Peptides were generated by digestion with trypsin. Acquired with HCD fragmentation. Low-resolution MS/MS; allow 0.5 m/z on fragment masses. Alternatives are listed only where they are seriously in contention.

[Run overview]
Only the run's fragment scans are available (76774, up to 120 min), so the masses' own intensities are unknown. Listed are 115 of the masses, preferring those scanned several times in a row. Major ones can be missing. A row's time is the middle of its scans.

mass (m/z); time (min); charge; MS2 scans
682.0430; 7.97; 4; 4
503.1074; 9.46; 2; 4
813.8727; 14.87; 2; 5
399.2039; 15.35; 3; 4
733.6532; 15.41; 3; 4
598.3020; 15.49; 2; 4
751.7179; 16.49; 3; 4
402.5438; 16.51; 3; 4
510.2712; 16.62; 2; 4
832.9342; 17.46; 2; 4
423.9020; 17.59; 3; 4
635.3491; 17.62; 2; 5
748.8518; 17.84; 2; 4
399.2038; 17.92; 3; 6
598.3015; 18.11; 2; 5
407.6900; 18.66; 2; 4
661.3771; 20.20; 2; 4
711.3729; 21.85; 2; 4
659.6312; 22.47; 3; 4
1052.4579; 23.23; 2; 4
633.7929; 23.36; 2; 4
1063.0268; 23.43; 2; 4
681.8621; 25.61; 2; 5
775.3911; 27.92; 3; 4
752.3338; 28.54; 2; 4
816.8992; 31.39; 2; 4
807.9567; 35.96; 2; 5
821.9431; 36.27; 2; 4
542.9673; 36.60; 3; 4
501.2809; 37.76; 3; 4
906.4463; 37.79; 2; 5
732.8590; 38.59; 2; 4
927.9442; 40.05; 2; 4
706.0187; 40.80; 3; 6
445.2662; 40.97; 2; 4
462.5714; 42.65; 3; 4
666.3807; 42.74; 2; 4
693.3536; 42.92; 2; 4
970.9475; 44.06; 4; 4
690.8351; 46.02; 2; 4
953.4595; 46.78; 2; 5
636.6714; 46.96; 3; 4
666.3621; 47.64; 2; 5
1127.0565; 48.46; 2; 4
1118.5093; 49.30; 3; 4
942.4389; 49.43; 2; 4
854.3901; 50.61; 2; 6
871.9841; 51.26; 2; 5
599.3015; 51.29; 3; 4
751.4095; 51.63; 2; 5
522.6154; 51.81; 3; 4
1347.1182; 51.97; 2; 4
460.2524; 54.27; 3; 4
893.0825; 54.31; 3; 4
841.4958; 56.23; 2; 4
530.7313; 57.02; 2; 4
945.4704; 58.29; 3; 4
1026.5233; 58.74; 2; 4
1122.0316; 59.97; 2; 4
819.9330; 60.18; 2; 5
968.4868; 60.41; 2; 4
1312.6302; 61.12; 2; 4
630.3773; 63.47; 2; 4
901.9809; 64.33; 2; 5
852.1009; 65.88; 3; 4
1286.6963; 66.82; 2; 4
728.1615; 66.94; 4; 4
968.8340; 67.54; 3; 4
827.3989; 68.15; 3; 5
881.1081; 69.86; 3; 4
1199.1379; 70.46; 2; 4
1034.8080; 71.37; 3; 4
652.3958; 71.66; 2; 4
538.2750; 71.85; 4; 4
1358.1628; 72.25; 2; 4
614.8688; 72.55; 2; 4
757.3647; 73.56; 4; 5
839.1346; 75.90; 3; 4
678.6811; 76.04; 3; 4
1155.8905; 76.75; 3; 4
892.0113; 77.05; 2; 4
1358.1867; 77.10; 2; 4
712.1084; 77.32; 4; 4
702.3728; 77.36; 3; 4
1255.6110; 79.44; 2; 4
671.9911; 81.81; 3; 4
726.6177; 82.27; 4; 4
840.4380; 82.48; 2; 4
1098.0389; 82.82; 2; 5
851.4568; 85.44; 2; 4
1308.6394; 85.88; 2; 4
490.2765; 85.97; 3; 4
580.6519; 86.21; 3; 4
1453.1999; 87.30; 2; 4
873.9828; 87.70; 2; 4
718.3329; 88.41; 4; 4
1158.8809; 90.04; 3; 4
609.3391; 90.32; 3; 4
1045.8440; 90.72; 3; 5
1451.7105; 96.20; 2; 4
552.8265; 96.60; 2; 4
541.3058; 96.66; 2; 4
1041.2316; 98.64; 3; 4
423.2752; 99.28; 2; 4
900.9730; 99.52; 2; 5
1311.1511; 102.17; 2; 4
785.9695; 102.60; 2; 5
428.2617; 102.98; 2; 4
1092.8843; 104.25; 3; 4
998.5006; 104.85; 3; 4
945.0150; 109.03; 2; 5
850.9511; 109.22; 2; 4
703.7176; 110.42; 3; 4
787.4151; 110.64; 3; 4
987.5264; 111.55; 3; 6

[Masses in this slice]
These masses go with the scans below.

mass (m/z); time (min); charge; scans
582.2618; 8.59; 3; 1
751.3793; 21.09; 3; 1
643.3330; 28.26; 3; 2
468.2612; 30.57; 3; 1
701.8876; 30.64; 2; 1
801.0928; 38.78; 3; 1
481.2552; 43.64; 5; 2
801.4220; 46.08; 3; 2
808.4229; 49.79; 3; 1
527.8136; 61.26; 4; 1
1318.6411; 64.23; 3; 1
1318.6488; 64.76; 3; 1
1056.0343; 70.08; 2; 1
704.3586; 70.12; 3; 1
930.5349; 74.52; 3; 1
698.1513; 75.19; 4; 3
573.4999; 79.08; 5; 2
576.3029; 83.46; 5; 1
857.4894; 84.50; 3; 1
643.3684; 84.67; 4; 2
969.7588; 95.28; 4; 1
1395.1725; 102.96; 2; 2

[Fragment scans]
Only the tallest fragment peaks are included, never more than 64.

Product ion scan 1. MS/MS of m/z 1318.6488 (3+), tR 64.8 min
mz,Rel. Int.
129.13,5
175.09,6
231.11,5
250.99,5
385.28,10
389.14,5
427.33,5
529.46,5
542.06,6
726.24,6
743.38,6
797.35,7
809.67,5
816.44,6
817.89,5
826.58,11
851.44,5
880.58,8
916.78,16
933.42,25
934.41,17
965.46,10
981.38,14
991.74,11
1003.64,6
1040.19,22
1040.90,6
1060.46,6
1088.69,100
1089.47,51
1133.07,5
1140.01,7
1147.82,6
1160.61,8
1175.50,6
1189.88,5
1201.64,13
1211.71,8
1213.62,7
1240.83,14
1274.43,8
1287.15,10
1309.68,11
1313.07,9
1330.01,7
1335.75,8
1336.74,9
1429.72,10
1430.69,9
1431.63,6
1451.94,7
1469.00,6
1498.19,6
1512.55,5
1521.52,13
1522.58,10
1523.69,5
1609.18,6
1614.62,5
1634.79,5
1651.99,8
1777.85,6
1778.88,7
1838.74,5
Interpreted peaks:
| m/z | ion |
|---|---|
| 175.09 | y1 |
| 385.28 | y3 |
| 817.89 | y14++ |
| 851.44 | y7 |
| 981.38 | b9 |
| 991.74 | y17++ |
| 1040.19 | y18++ |
| 1060.46 | b10-H2O |
| 1088.69 | y19++ |
| 1175.50 | b11 |
| 1335.75 | y11-H2O |
| 1336.74 | y11-NH3 |
| 1634.79 | y14 |
| 1777.85 | b17 |
| 1778.88 | b17 isotope |
Interpretation: YTAGTPYKVPPTQSNTAPPPYSPSPNPYQTAMYPIR isolated at M+1 [85%]; else something else [15%]

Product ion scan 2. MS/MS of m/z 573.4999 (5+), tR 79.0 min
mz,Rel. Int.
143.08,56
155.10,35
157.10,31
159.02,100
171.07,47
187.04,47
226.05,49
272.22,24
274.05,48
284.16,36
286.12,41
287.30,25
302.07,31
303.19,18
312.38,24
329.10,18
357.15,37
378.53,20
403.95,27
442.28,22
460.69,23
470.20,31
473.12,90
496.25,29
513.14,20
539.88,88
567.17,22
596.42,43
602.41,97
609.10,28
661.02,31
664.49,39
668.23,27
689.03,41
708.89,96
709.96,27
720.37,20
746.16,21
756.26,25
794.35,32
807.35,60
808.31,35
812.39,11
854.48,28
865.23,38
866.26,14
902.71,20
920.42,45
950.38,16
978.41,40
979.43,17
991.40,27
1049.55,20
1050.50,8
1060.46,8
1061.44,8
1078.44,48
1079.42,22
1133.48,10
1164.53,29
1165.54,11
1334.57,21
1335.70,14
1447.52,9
Interpreted peaks:
| m/z | ion |
|---|---|
| 143.08 | a2 |
| 171.07 | b2 |
| 284.16 | y2 |
| 286.12 | b3 |
| 329.10 | a4 |
| 357.15 | b4 |
| 442.28 | a5 |
| 460.69 | y8++ |
| 470.20 | b5 |
| 473.12 | y14+++ |
| 496.25 | b11++ or y9++ |
| 539.88 | y10++ |
| 596.42 | y11++ |
| 668.23 | b14++ |
| 708.89 | y14++ |
| 720.37 | y6 |
| 807.35 | y7 |
| 808.31 | y7 isotope |
| 854.48 | b10 |
| 920.42 | y8 |
| 991.40 | y9 or b11 |
| 1060.46 | y21-H2O++ or y10-H2O |
| 1078.44 | y10 |
| 1079.42 | y10 isotope |
| 1334.57 | b14 |
| 1335.70 | b14 isotope |
Interpretation: VADALANAAGHLDDLPGALSALSDLHAHK [99%]

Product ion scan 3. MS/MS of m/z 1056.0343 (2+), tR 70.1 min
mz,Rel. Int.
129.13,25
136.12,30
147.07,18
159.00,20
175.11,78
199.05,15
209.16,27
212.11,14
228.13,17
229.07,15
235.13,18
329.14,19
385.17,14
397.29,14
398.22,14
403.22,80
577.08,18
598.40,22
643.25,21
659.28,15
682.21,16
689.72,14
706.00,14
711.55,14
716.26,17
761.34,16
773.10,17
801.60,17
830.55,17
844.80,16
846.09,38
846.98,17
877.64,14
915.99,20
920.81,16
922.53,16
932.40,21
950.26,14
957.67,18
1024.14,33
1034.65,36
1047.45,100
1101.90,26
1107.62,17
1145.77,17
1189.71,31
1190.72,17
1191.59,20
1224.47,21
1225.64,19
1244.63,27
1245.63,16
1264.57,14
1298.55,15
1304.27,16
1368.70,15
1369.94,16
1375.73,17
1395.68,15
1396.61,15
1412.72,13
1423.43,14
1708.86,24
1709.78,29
Interpreted peaks:
| m/z | ion |
|---|---|
| 175.11 | y1 |
| 235.13 | b2 |
| 385.17 | y3-H2O |
| 403.22 | y3 |
| 659.28 | b6-NH3 |
| 716.26 | y6 |
| 846.09 | y14++ |
| 1047.45 | precursor-H2O++ |
| 1191.59 | y10 |
| 1264.57 | b11-NH3 |
| 1395.68 | b12 |
| 1396.61 | b12 isotope |
| 1708.86 | b15 |
| 1709.78 | b15 isotope |
Interpretation: YAGERVMLLFTNPTDVER [99%]

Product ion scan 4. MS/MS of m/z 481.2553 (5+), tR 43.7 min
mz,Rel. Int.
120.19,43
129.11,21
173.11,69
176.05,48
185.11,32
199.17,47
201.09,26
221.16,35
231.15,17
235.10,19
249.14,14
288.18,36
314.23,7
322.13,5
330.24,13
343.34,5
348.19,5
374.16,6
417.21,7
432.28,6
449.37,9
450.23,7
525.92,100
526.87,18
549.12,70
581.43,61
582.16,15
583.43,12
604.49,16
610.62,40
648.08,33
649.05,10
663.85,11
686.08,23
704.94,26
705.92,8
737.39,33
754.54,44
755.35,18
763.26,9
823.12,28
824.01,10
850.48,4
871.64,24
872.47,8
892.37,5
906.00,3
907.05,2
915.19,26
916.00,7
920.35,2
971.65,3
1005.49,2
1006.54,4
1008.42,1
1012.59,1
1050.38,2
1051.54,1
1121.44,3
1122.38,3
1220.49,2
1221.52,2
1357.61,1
Interpreted peaks:
| m/z | ion |
|---|---|
| 120.19 | Imm-F |
| 221.16 | a2 |
| 231.15 | b2-H2O or b4++ |
| 249.14 | b2 |
| 288.18 | y2 |
| 330.24 | b3-H2O |
| 348.19 | b3 |
| 417.21 | y3 |
| 432.28 | y10+++ |
| 549.12 | y13+++ |
| 581.43 | y14+++ |
| 604.49 | y15-H2O+++ |
| 610.62 | y15+++ |
| 648.08 | y10++ |
| 686.08 | y17+++ |
| 704.94 | y11++ |
| 754.54 | y12++ |
| 823.12 | y13++ |
| 871.64 | y14++ |
| 906.00 | y15-H2O++ |
| 915.19 | y15++ |
| 971.65 | y16++ |
Interpretation: FTVLISPHVNKDARDQ[+0.9840]YEIR [55%]; else FTVLISPHVN[+0.9840]KDARDQYEIR [30%]; else something else [15%]

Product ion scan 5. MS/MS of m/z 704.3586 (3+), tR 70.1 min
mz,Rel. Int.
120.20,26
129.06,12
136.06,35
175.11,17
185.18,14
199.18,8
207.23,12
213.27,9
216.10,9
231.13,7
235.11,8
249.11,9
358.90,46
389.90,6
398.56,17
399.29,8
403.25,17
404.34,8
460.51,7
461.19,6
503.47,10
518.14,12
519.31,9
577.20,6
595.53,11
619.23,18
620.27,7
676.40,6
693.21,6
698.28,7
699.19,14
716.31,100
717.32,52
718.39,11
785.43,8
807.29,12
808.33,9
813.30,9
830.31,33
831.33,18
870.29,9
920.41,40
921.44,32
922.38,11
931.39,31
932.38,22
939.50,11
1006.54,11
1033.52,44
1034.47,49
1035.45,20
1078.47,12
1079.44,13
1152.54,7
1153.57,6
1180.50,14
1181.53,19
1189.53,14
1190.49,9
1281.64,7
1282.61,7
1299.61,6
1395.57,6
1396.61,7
Same neutral mass as scan 3, in a different charge state and at about the same time. Recurring here: that scan's b2, b12, y1, y3 and y6.
Interpreted peaks:
| m/z | ion |
|---|---|
| 136.06 | Imm-Y |
| 175.11 | y1 |
| 235.11 | b2 |
| 358.90 | y6++ |
| 403.25 | y3 |
| 461.19 | b8++ |
| 518.14 | y4 |
| 577.20 | b5 |
| 619.23 | y5 |
| 620.27 | y5 isotope |
| 676.40 | b6 |
| 699.19 | y6-NH3 |
| 716.31 | y6 |
| 717.32 | y6 isotope |
| 807.29 | b7 |
| 813.30 | y7-NH3 |
| 830.31 | y7 |
| 831.33 | y7 isotope |
| 920.41 | b8 |
| 931.39 | y8 |
| 932.38 | y8 isotope |
| 1033.52 | b9 |
| 1078.47 | y9 |
| 1152.54 | a10 |
| 1180.50 | b10 |
| 1281.64 | b11 |
| 1395.57 | b12 |
Interpretation: YAGERVMLLFTNPTDVER [99%]

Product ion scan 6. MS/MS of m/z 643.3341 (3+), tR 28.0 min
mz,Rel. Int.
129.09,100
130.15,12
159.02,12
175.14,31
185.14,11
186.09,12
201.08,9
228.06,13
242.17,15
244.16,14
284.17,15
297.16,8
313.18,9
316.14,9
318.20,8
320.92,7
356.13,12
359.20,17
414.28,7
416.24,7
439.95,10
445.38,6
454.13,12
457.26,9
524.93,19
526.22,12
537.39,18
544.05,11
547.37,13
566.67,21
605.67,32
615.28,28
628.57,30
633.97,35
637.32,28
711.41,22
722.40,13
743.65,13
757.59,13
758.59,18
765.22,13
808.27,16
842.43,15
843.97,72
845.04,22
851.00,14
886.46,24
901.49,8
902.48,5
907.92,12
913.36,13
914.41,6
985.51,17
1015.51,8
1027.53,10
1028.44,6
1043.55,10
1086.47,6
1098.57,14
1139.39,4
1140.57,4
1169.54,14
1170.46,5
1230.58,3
Interpreted peaks:
| m/z | ion |
|---|---|
| 129.09 | y1-H2O |
| 242.17 | b2 |
| 313.18 | b3 |
| 320.92 | y5++ |
| 416.24 | y3 |
| 457.26 | y8++ |
| 544.05 | b11++ |
| 605.67 | y17+++ |
| 637.32 | precursor-H2O+++ |
| 711.41 | y6 |
| 808.27 | y15++ |
| 842.43 | y7 |
| 843.97 | y16++ |
| 901.49 | b9 |
| 902.48 | b9 isotope |
| 907.92 | y17++ |
| 913.36 | y8 |
| 914.41 | y8 isotope |
| 1015.51 | b10 |
| 1027.53 | y9 |
| 1028.44 | y9 isotope |
| 1086.47 | b11 |
| 1098.57 | y10 |
| 1169.54 | y11 |
| 1170.46 | y11 isotope |
Interpretation: LKAEDMAAANAMASHLRK [99%]

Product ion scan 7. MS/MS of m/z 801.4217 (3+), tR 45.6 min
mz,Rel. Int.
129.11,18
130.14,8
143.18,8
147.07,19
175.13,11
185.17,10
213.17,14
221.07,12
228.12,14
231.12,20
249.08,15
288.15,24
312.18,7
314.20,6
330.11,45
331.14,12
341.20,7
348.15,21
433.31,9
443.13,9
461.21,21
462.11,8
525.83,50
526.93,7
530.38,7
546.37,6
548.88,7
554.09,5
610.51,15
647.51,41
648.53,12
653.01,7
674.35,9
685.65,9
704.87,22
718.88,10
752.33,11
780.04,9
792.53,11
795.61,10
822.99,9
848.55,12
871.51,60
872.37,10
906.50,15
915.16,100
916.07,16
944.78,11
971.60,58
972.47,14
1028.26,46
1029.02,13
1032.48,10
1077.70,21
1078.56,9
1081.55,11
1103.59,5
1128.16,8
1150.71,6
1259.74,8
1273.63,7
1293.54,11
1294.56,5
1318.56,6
Interpreted peaks:
| m/z | ion |
|---|---|
| 175.13 | y1 |
| 221.07 | a2 |
| 231.12 | b2-H2O or b4++ |
| 249.08 | b2 |
| 288.15 | y2 |
| 330.11 | b3-H2O |
| 348.15 | b3 |
| 433.31 | a4 |
| 443.13 | b4-H2O |
| 461.21 | b4 |
| 462.11 | b4 isotope |
| 525.83 | y8++ |
| 548.88 | y13+++ |
| 610.51 | b11-H2O++ or y15+++ |
| 647.51 | y10++ |
| 704.87 | y11++ |
| 718.88 | y18+++ |
| 795.61 | precursor-H2O+++ |
| 822.99 | y13++ |
| 871.51 | y14++ |
| 915.16 | y15++ |
| 971.60 | y16++ |
| 1028.26 | y17++ |
| 1032.48 | y8-H2O |
| 1077.70 | y18++ |
| 1128.16 | y19++ |
| 1293.54 | y10 |
| 1294.56 | y10 isotope |
Interpretation: FTVLISPHVN[+0.9840]KDARDQYEIR [90%]

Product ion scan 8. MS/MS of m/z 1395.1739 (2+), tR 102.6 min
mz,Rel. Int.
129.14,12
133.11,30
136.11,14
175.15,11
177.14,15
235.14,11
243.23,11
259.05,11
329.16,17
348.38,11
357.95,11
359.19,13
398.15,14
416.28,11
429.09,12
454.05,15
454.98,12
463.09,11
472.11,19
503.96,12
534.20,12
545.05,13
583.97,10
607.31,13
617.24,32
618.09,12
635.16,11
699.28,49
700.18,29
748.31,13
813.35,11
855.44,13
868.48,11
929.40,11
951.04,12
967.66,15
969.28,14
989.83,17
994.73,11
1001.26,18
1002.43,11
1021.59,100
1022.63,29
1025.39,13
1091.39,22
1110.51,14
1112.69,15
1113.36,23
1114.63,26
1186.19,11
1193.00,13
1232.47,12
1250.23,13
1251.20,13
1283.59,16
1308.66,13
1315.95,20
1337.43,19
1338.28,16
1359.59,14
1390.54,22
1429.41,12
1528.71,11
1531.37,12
Interpreted peaks:
| m/z | ion |
|---|---|
| 136.11 | Imm-Y |
| 175.15 | y1 |
| 454.05 | b5-H2O |
| 472.11 | b5 |
| 607.31 | a6 |
| 617.24 | b6-H2O |
| 618.09 | b6-H2O isotope |
| 635.16 | b6 |
| 748.31 | b7 |
| 813.35 | y7 |
| 1021.59 | y17++ |
| 1114.63 | y9 |
| 1359.59 | y23++ |
| 1390.54 | y11 |
| 1528.71 | b14 |
Interpretation: ATIDAYIPPQSLEEM[+15.9949]WDIPGLQ[+0.9840]ER [65%]; else something else [35%]

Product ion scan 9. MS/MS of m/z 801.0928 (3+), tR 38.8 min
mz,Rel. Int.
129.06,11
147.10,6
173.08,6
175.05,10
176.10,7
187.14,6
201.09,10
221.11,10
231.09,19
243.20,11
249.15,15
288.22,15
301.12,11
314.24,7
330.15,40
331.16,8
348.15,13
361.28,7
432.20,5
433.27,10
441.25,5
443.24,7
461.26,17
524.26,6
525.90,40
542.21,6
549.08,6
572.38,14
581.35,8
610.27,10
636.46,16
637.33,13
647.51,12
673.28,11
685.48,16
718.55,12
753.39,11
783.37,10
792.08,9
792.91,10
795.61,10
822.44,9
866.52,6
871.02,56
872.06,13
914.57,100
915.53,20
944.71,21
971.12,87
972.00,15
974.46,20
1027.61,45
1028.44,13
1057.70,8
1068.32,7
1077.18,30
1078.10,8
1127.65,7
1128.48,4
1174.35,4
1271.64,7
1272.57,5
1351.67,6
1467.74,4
Relative to scan 7, the neutral mass is about 0.99 Da lighter. Shared peaks include scan 7's b4, y1, y2, y8++, y10++, y14++, y16++ and y18+++.
Interpreted peaks:
| m/z | ion |
|---|---|
| 175.05 | y1 |
| 221.11 | a2 |
| 249.15 | b2 |
| 288.22 | y2 |
| 330.15 | b3-H2O |
| 348.15 | b3 |
| 432.20 | y10+++ |
| 433.27 | a4 |
| 443.24 | b4-H2O |
| 461.26 | b4 |
| 525.90 | y8++ |
| 647.51 | y10++ |
| 685.48 | y17+++ |
| 718.55 | y18+++ |
| 822.44 | y13++ |
| 871.02 | y14++ |
| 914.57 | y15++ |
| 971.12 | y16++ |
| 1027.61 | y17++ |
| 1057.70 | b18++ |
| 1068.32 | y18-H2O++ |
| 1077.18 | y18++ |
| 1127.65 | y19++ |
| 1351.67 | b12 |
Interpretation: FTVLISPHVNKDARDQYEIR [99%]

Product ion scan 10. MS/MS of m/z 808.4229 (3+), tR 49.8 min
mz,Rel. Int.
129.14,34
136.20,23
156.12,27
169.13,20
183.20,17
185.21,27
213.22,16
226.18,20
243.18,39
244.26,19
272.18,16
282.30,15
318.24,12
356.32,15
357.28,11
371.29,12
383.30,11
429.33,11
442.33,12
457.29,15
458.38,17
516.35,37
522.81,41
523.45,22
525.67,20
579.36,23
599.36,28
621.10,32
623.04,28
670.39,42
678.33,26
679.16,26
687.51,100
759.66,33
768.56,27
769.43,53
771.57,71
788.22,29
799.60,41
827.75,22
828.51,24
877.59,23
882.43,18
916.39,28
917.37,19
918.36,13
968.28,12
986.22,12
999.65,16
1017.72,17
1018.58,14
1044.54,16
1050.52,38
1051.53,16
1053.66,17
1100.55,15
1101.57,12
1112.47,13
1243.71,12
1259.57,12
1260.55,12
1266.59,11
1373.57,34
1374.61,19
Interpreted peaks:
| m/z | ion |
|---|---|
| 156.12 | y1 |
| 243.18 | y2 |
| 272.18 | b4++ |
| 356.32 | y3 |
| 457.29 | y4 |
| 522.81 | b8++ |
| 579.36 | b9++ |
| 599.36 | y6 |
| 670.39 | y7 |
| 678.33 | b11-H2O++ |
| 687.51 | b11++ |
| 769.43 | y8 |
| 771.57 | b13++ |
| 877.59 | b15++ |
| 882.43 | y9 |
| 916.39 | b7 |
| 917.37 | b7 isotope |
| 1044.54 | b8 |
| 1050.52 | y11 |
| 1051.53 | y11 isotope |
| 1266.59 | y13 |
| 1373.57 | b11 |
| 1374.61 | b11 isotope |
Interpretation: YELHHHVQITDPAIVAAATLSH [99%]

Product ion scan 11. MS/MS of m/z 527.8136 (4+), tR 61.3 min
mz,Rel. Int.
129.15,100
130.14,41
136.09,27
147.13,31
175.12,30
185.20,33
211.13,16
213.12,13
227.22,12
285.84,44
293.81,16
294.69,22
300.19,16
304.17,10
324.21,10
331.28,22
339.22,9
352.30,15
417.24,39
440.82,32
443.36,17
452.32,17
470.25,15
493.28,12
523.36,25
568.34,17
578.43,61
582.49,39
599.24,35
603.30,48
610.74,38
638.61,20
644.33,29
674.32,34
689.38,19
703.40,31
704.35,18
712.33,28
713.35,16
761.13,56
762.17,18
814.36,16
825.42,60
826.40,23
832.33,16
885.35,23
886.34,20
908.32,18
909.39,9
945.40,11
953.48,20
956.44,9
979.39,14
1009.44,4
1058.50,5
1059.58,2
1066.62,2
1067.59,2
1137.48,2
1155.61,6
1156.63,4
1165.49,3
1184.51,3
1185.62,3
Interpreted peaks:
| m/z | ion |
|---|---|
| 129.15 | y1-H2O |
| 147.13 | y1 |
| 294.69 | y5++ |
| 300.19 | b5++ |
| 331.28 | y3 |
| 339.22 | b3-H2O |
| 352.30 | y6++ |
| 452.32 | b4-H2O |
| 470.25 | b4 |
| 523.36 | precursor-H2O++++ |
| 578.43 | y10++ |
| 582.49 | b10++ |
| 599.24 | b5 |
| 703.40 | y6 or b12++ |
| 712.33 | b6 |
| 713.35 | b6 isotope |
| 761.13 | b13++ |
| 814.36 | y7-H2O |
| 825.42 | b7 or b14++ |
| 832.33 | y7 |
| 945.40 | y8 |
| 953.48 | b8 |
| 1058.50 | y9 |
| 1059.58 | y9 isotope |
| 1137.48 | y10-H2O |
| 1155.61 | y10 |
| 1156.63 | y10 isotope |
Interpretation: ERALELLKPLLEDEKALK [99%]

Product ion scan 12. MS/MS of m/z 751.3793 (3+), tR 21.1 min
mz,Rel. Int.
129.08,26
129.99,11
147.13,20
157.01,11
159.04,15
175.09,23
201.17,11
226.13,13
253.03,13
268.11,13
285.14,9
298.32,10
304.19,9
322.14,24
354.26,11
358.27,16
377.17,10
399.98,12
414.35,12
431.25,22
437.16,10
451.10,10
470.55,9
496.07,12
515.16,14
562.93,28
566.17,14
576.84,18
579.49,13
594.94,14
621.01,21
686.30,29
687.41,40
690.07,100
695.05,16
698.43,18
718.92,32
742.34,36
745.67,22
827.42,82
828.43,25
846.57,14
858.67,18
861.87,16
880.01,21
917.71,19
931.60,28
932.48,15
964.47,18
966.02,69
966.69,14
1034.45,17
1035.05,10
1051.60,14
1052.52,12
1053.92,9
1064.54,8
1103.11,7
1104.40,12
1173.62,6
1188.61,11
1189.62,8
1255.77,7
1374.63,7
Interpreted peaks:
| m/z | ion |
|---|---|
| 157.01 | a2 or y1-H2O |
| 159.04 | Imm-W |
| 175.09 | y1 |
| 285.14 | y2-H2O |
| 304.19 | b3-H2O |
| 322.14 | b3 |
| 414.35 | y7++ |
| 431.25 | y3 |
| 437.16 | b4 |
| 562.93 | y14+++ |
| 566.17 | b5 |
| 594.94 | y10++ |
| 687.41 | y11++ or b18-H2O+++ |
| 690.07 | y17+++ |
| 745.67 | precursor-H2O+++ |
| 827.42 | y7 |
| 828.43 | y7 isotope |
| 861.87 | b15++ |
| 964.47 | y8 |
| 966.02 | y16++ |
| 1034.45 | y17++ |
| 1051.60 | y9 |
| 1052.52 | y9 isotope |
| 1064.54 | b9 |
| 1173.62 | a10 |
| 1188.61 | y10 |
| 1189.62 | y10 isotope |
| 1374.63 | y11 |
Interpretation: ALHDENVVWHSHPVTVQQR [99%]

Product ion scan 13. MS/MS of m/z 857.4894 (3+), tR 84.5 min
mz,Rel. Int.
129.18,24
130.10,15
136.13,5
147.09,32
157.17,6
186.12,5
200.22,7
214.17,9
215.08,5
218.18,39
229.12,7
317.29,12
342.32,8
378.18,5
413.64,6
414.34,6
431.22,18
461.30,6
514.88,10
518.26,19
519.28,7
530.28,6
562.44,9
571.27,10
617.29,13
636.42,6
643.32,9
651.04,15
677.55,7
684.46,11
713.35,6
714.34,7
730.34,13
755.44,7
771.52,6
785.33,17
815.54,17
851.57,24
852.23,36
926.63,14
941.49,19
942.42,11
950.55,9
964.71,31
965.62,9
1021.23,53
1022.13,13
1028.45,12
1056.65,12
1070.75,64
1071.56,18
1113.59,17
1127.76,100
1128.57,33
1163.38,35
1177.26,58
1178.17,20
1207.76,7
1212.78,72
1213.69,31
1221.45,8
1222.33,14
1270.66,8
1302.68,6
Interpreted peaks: none made
Interpretation: not identified

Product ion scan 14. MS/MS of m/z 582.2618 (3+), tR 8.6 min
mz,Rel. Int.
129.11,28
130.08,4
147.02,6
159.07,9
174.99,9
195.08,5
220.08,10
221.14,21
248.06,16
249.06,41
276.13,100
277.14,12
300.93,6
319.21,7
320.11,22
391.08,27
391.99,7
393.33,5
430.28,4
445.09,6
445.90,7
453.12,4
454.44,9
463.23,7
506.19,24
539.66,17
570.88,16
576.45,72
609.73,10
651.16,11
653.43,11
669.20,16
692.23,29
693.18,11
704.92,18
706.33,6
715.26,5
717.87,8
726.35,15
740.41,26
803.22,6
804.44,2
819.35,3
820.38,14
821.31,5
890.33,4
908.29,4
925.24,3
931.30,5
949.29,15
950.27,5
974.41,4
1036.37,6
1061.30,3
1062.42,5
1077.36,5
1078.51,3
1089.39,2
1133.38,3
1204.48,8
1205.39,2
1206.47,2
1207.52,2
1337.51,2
Interpreted peaks:
| m/z | ion |
|---|---|
| 159.07 | Imm-W |
| 174.99 | y1 |
| 248.06 | b2-H2O |
| 249.06 | b2-NH3 |
| 276.13 | y2 |
| 319.21 | b3-H2O |
| 320.11 | b3-NH3 |
| 391.08 | y3 |
| 391.99 | y3 isotope |
| 454.44 | b8-H2O++ |
| 463.23 | b8++ |
| 506.19 | y4 |
| 539.66 | y13+++ or y8++ |
| 576.45 | precursor-H2O+++ |
| 651.16 | b6-NH3 |
| 692.23 | y5 |
| 693.18 | y5 isotope |
| 704.92 | y11++ |
| 726.35 | b12-H2O++ |
| 740.41 | y12++ |
| 803.22 | y6-NH3 |
| 820.38 | y6 |
| 821.31 | y6 isotope |
| 949.29 | y7 |
| 950.27 | y7 isotope |
| 1077.36 | y8 |
| 1078.51 | y8 isotope |
| 1206.47 | y9 |
| 1337.51 | y10 |
Interpretation: QHAAMEKEQWN[+0.9840]DTR [90%]

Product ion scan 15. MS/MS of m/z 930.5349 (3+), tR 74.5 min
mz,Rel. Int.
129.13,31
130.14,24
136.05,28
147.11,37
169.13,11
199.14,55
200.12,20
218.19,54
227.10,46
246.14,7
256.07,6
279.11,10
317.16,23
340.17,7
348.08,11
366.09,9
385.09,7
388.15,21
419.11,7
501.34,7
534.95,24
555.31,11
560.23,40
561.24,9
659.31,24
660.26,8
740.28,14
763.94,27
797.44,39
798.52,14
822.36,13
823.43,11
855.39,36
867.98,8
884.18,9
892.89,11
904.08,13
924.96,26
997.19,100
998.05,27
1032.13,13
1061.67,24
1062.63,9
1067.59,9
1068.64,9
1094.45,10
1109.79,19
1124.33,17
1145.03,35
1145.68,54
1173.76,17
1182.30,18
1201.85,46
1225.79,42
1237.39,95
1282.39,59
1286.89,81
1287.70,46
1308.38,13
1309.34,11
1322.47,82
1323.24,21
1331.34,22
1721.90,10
Interpreted peaks:
| m/z | ion |
|---|---|
| 129.13 | y1-H2O |
| 147.11 | y1 |
| 199.14 | a2 |
| 218.19 | y2 |
| 227.10 | b2 |
| 317.16 | y3 |
| 340.17 | b3 |
| 388.15 | y4 |
| 501.34 | y5 |
| 534.95 | y10++ |
| 555.31 | b5 |
| 763.94 | b21+++ |
| 797.44 | y8 |
| 798.52 | y8 isotope |
| 855.39 | y24+++ |
| 892.89 | y25+++ |
| 904.08 | y17++ |
| 997.19 | b18++ |
| 1061.67 | y20++ |
| 1109.79 | b20++ |
| 1145.03 | b21++ |
| 1182.30 | y22++ |
| 1201.85 | b22++ |
| 1225.79 | y23++ |
| 1237.39 | b23++ |
| 1282.39 | y24++ |
| 1286.89 | b24++ |
| 1322.47 | b25++ |
| 1721.90 | b16 |
Interpretation: LILSQLGEEGRLLAIDRDPQAIAVAK [99%]

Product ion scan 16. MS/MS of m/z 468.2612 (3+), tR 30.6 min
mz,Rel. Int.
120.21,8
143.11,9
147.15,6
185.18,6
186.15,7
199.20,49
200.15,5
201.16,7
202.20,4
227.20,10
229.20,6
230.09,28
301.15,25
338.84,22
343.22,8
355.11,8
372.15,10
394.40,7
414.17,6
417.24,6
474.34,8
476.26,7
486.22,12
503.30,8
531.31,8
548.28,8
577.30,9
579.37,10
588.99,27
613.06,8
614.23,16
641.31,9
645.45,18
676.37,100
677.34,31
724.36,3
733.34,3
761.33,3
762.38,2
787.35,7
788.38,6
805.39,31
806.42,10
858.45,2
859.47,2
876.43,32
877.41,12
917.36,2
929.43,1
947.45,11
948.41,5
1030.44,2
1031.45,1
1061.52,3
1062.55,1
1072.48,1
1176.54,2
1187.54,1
Interpreted peaks:
| m/z | ion |
|---|---|
| 147.15 | y1 |
| 199.20 | a2 |
| 227.20 | b2 |
| 338.84 | y5++ |
| 394.40 | y6-H2O++ |
| 474.34 | y8++ |
| 531.31 | y9++ |
| 579.37 | y4 |
| 588.99 | y10++ |
| 645.45 | y11++ |
| 676.37 | y5 |
| 677.34 | y5 isotope |
| 787.35 | y6-H2O |
| 805.39 | y6 |
| 806.42 | y6 isotope |
| 858.45 | y7-H2O |
| 876.43 | y7 |
| 877.41 | y7 isotope |
| 947.45 | y8 |
| 948.41 | y8 isotope |
| 1061.52 | y9 |
| 1062.55 | y9 isotope |
| 1176.54 | y10 |
Interpretation: LLDNAAEPYRIK [99%]

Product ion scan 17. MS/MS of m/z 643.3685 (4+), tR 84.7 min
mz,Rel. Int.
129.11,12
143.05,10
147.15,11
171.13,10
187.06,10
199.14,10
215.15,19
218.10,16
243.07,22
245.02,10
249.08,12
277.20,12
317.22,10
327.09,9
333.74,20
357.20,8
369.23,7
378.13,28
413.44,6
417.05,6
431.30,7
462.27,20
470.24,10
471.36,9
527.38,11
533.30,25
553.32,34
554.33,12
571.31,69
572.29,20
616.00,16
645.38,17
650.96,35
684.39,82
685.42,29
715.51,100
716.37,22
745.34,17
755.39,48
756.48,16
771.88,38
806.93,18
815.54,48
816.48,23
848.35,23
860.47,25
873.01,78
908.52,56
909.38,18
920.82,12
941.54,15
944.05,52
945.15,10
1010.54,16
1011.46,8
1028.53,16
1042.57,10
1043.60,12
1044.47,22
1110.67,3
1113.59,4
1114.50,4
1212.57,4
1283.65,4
Interpreted peaks: none made
Interpretation: no peptide assigned

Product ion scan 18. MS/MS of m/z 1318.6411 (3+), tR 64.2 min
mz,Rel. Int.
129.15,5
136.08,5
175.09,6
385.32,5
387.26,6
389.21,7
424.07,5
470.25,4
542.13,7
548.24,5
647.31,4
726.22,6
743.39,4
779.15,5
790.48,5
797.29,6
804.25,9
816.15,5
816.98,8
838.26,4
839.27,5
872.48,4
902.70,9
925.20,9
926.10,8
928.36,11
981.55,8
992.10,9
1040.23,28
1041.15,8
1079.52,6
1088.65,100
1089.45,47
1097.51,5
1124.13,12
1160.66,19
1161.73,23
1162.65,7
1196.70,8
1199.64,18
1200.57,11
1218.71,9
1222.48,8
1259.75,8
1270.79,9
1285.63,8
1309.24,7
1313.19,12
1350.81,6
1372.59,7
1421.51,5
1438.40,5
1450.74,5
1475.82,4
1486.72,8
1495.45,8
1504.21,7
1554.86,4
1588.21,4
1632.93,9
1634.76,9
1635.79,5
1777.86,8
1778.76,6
Interpreted peaks:
| m/z | ion |
|---|---|
| 175.09 | y1 |
| 385.32 | y3 |
| 548.24 | y4 |
| 804.25 | b15++ |
| 981.55 | b9 |
| 1040.23 | y18++ |
| 1079.52 | y19-H2O++ |
| 1088.65 | y19++ |
| 1124.13 | y20++ |
| 1160.66 | b22++ |
| 1222.48 | y10-NH3 |
| 1259.75 | b12-NH3 |
| 1450.74 | y12 |
| 1634.76 | y14 |
| 1635.79 | y14 isotope |
Interpretation: YTAGTPYKVPPTQSN[+0.9840]TAPPPYSPSPNPYQTAMYPIR [60%]; else YTAGTPYKVPPTQ[+0.9840]SNTAPPPYSPSPNPYQTAMYPIR [15%]; else YTAGTPYKVPPTQSNTAPPPYSPSPNPYQTAMYPIR isolated at M+1 [10%]

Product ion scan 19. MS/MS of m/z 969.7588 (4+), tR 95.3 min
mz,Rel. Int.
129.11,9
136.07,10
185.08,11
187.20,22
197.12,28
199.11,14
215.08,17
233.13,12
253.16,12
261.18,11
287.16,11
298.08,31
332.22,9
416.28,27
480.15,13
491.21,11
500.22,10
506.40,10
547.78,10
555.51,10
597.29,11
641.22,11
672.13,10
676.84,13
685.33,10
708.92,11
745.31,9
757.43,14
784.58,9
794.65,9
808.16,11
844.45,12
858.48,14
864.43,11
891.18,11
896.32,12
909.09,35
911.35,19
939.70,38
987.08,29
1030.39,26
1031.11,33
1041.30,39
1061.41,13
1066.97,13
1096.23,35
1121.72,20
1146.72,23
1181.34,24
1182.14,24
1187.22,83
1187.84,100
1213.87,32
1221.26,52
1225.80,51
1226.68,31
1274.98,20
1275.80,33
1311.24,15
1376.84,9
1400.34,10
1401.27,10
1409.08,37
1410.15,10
Interpreted peaks:
| m/z | ion |
|---|---|
| 129.11 | y1-H2O |
| 136.07 | Imm-Y |
| 187.20 | a2 |
| 197.12 | b2-H2O |
| 215.08 | b2 |
| 298.08 | b3-H2O |
| 416.28 | y3 |
| 808.16 | y14++ |
| 858.48 | y15++ |
| 987.08 | y18++ |
| 1030.39 | b20++ or y19++ |
| 1066.97 | y30+++ |
| 1096.23 | y20++ |
| 1146.72 | y21++ |
| 1182.14 | y22++ |
| 1221.26 | y34+++ |
| 1225.80 | y23++ |
| 1274.98 | y24++ |
| 1400.34 | y26++ |
Interpretation: LTTPTYGDLNHLVSATMSGVTTSLRFPGQLNADLRK isolated at M+1 [85%]; else something else [15%]

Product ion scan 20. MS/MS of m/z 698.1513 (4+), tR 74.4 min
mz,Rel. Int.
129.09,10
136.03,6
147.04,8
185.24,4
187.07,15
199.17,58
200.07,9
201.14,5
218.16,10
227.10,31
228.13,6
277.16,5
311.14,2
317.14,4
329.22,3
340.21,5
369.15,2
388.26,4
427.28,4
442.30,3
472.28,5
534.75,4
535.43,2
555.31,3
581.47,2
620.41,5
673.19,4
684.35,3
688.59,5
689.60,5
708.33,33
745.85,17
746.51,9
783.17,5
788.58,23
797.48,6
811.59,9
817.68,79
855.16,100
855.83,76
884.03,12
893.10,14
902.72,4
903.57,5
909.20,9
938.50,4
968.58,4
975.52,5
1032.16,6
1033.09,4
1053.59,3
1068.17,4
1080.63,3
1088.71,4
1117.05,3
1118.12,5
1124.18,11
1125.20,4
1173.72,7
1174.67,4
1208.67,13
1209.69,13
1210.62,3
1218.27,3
The same neutral mass as scan 15, in a different charge state and at about the same time. The peaks in common include that scan's b3, y1, y2, y3, y4, y10++, y24+++ and y25+++.
Interpreted peaks:
| m/z | ion |
|---|---|
| 129.09 | y1-H2O |
| 147.04 | y1 |
| 199.17 | a2 |
| 218.16 | y2 |
| 227.10 | b2 |
| 317.14 | y3 |
| 340.21 | b3 |
| 388.26 | y4 |
| 427.28 | b4 |
| 534.75 | y10++ |
| 684.35 | y13++ |
| 708.33 | y20+++ or b7-NH3 |
| 745.85 | y21+++ |
| 788.58 | y22+++ or y15-H2O++ |
| 811.59 | y23-H2O+++ |
| 817.68 | y23+++ |
| 855.16 | y24+++ |
| 893.10 | y25+++ |
| 968.58 | y18++ |
| 1118.12 | y21++ |
Interpretation: LILSQLGEEGRLLAIDRDPQAIAVAK [99%]

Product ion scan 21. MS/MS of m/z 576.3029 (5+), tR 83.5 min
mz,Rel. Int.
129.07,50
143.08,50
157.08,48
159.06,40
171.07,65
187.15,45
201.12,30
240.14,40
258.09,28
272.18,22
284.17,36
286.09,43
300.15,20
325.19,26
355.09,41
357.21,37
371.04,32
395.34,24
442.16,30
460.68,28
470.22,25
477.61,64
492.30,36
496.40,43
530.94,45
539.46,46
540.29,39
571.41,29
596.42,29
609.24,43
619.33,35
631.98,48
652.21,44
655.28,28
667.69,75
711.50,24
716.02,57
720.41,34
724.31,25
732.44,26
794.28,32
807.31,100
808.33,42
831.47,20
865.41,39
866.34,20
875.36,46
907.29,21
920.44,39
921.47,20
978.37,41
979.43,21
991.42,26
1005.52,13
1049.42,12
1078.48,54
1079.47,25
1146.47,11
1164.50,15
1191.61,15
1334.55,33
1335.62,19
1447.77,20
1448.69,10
Interpreted peaks: none made
Interpretation: unidentified

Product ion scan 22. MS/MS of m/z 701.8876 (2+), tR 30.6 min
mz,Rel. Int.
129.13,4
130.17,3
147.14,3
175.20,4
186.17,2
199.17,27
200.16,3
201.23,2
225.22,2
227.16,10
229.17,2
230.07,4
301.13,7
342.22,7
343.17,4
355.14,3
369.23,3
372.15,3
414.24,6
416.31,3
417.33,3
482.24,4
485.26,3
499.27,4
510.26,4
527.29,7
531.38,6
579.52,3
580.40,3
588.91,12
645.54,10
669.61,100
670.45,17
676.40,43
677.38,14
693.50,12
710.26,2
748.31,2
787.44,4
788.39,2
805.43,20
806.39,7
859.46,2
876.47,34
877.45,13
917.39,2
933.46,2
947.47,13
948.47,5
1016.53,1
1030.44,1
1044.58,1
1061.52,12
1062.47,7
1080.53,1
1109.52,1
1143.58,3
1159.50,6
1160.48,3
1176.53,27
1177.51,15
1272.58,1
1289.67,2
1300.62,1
Same neutral mass as scan 16, in a different charge state and at about the same time. Shared peaks include that scan's y6, y7, y8, y9, y9++, y10, y10++ and y11++.
Interpreted peaks:
| m/z | ion |
|---|---|
| 129.13 | y1-H2O |
| 147.14 | y1 |
| 199.17 | a2 |
| 227.16 | b2 |
| 342.22 | b3 |
| 416.31 | y3 |
| 499.27 | a5 |
| 510.26 | b5-NH3 |
| 527.29 | b5 |
| 531.38 | y9++ |
| 588.91 | y10++ |
| 645.54 | y11++ |
| 676.40 | y5 |
| 677.38 | y5 isotope |
| 710.26 | b7-NH3 |
| 787.44 | y6-H2O |
| 805.43 | y6 |
| 859.46 | y7-NH3 |
| 876.47 | y7 |
| 877.45 | y7 isotope |
| 947.47 | y8 |
| 948.47 | y8 isotope |
| 1061.52 | y9 |
| 1062.47 | y9 isotope |
| 1143.58 | b10 |
| 1159.50 | y10-NH3 |
| 1160.48 | y10-NH3 isotope |
| 1176.53 | y10 |
| 1177.51 | y10 isotope |
| 1289.67 | y11 |
Interpretation: LLDNAAEPYRIK [99%]

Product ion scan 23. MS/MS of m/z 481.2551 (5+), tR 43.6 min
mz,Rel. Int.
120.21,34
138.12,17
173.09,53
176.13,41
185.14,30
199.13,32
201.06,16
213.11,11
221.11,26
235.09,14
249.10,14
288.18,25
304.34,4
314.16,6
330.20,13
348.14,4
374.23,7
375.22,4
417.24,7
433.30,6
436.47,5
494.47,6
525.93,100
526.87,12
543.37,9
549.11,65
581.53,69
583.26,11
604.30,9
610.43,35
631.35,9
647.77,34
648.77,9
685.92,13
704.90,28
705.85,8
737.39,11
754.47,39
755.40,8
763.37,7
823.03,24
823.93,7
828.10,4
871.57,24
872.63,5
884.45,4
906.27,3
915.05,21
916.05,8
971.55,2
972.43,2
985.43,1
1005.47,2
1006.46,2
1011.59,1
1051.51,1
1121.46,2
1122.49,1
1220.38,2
Interpreted peaks:
| m/z | ion |
|---|---|
| 120.21 | Imm-F |
| 221.11 | a2 |
| 249.10 | b2 |
| 288.18 | y2 |
| 330.20 | b3-H2O |
| 348.14 | b3 |
| 417.24 | y3 |
| 433.30 | a4 |
| 525.93 | y8++ |
| 549.11 | y13+++ |
| 581.53 | y14+++ |
| 583.26 | y9++ |
| 610.43 | y15+++ or b11-H2O++ |
| 647.77 | y10++ |
| 685.92 | y17+++ |
| 704.90 | y11++ |
| 754.47 | y12++ |
| 823.03 | y13++ |
| 871.57 | y14++ |
| 915.05 | y15++ |
Interpretation: FTVLISPHVN[+0.9840]KDARDQYEIR [45%]; else FTVLISPHVNKDARDQ[+0.9840]YEIR [40%]

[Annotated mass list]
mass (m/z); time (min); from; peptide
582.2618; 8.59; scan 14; QHAAMEKEQWN[+0.9840]DTR
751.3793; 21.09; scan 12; ALHDENVVWHSHPVTVQQR
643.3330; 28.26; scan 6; LKAEDMAAANAMASHLRK
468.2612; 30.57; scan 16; LLDNAAEPYRIK
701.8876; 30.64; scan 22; LLDNAAEPYRIK
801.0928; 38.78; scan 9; FTVLISPHVNKDARDQYEIR
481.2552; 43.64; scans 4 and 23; FTVLISPHVNKDARDQ[+0.9840]YEIR (site uncertain)
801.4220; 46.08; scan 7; FTVLISPHVN[+0.9840]KDARDQYEIR
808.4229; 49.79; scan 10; YELHHHVQITDPAIVAAATLSH
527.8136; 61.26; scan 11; ERALELLKPLLEDEKALK
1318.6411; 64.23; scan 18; YTAGTPYKVPPTQSN[+0.9840]TAPPPYSPSPNPYQTAMYPIR (uncertain)
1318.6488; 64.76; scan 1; YTAGTPYKVPPTQSNTAPPPYSPSPNPYQTAMYPIR isolated at M+1
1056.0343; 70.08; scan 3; YAGERVMLLFTNPTDVER
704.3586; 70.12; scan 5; YAGERVMLLFTNPTDVER
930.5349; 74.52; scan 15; LILSQLGEEGRLLAIDRDPQAIAVAK
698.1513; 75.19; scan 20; LILSQLGEEGRLLAIDRDPQAIAVAK
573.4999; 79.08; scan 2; VADALANAAGHLDDLPGALSALSDLHAHK
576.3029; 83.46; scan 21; unknown
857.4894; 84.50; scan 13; unknown
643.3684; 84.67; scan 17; unknown
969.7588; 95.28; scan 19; LTTPTYGDLNHLVSATMSGVTTSLRFPGQLNADLRK isolated at M+1
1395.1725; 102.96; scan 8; ATIDAYIPPQSLEEM[+15.9949]WDIPGLQ[+0.9840]ER (uncertain)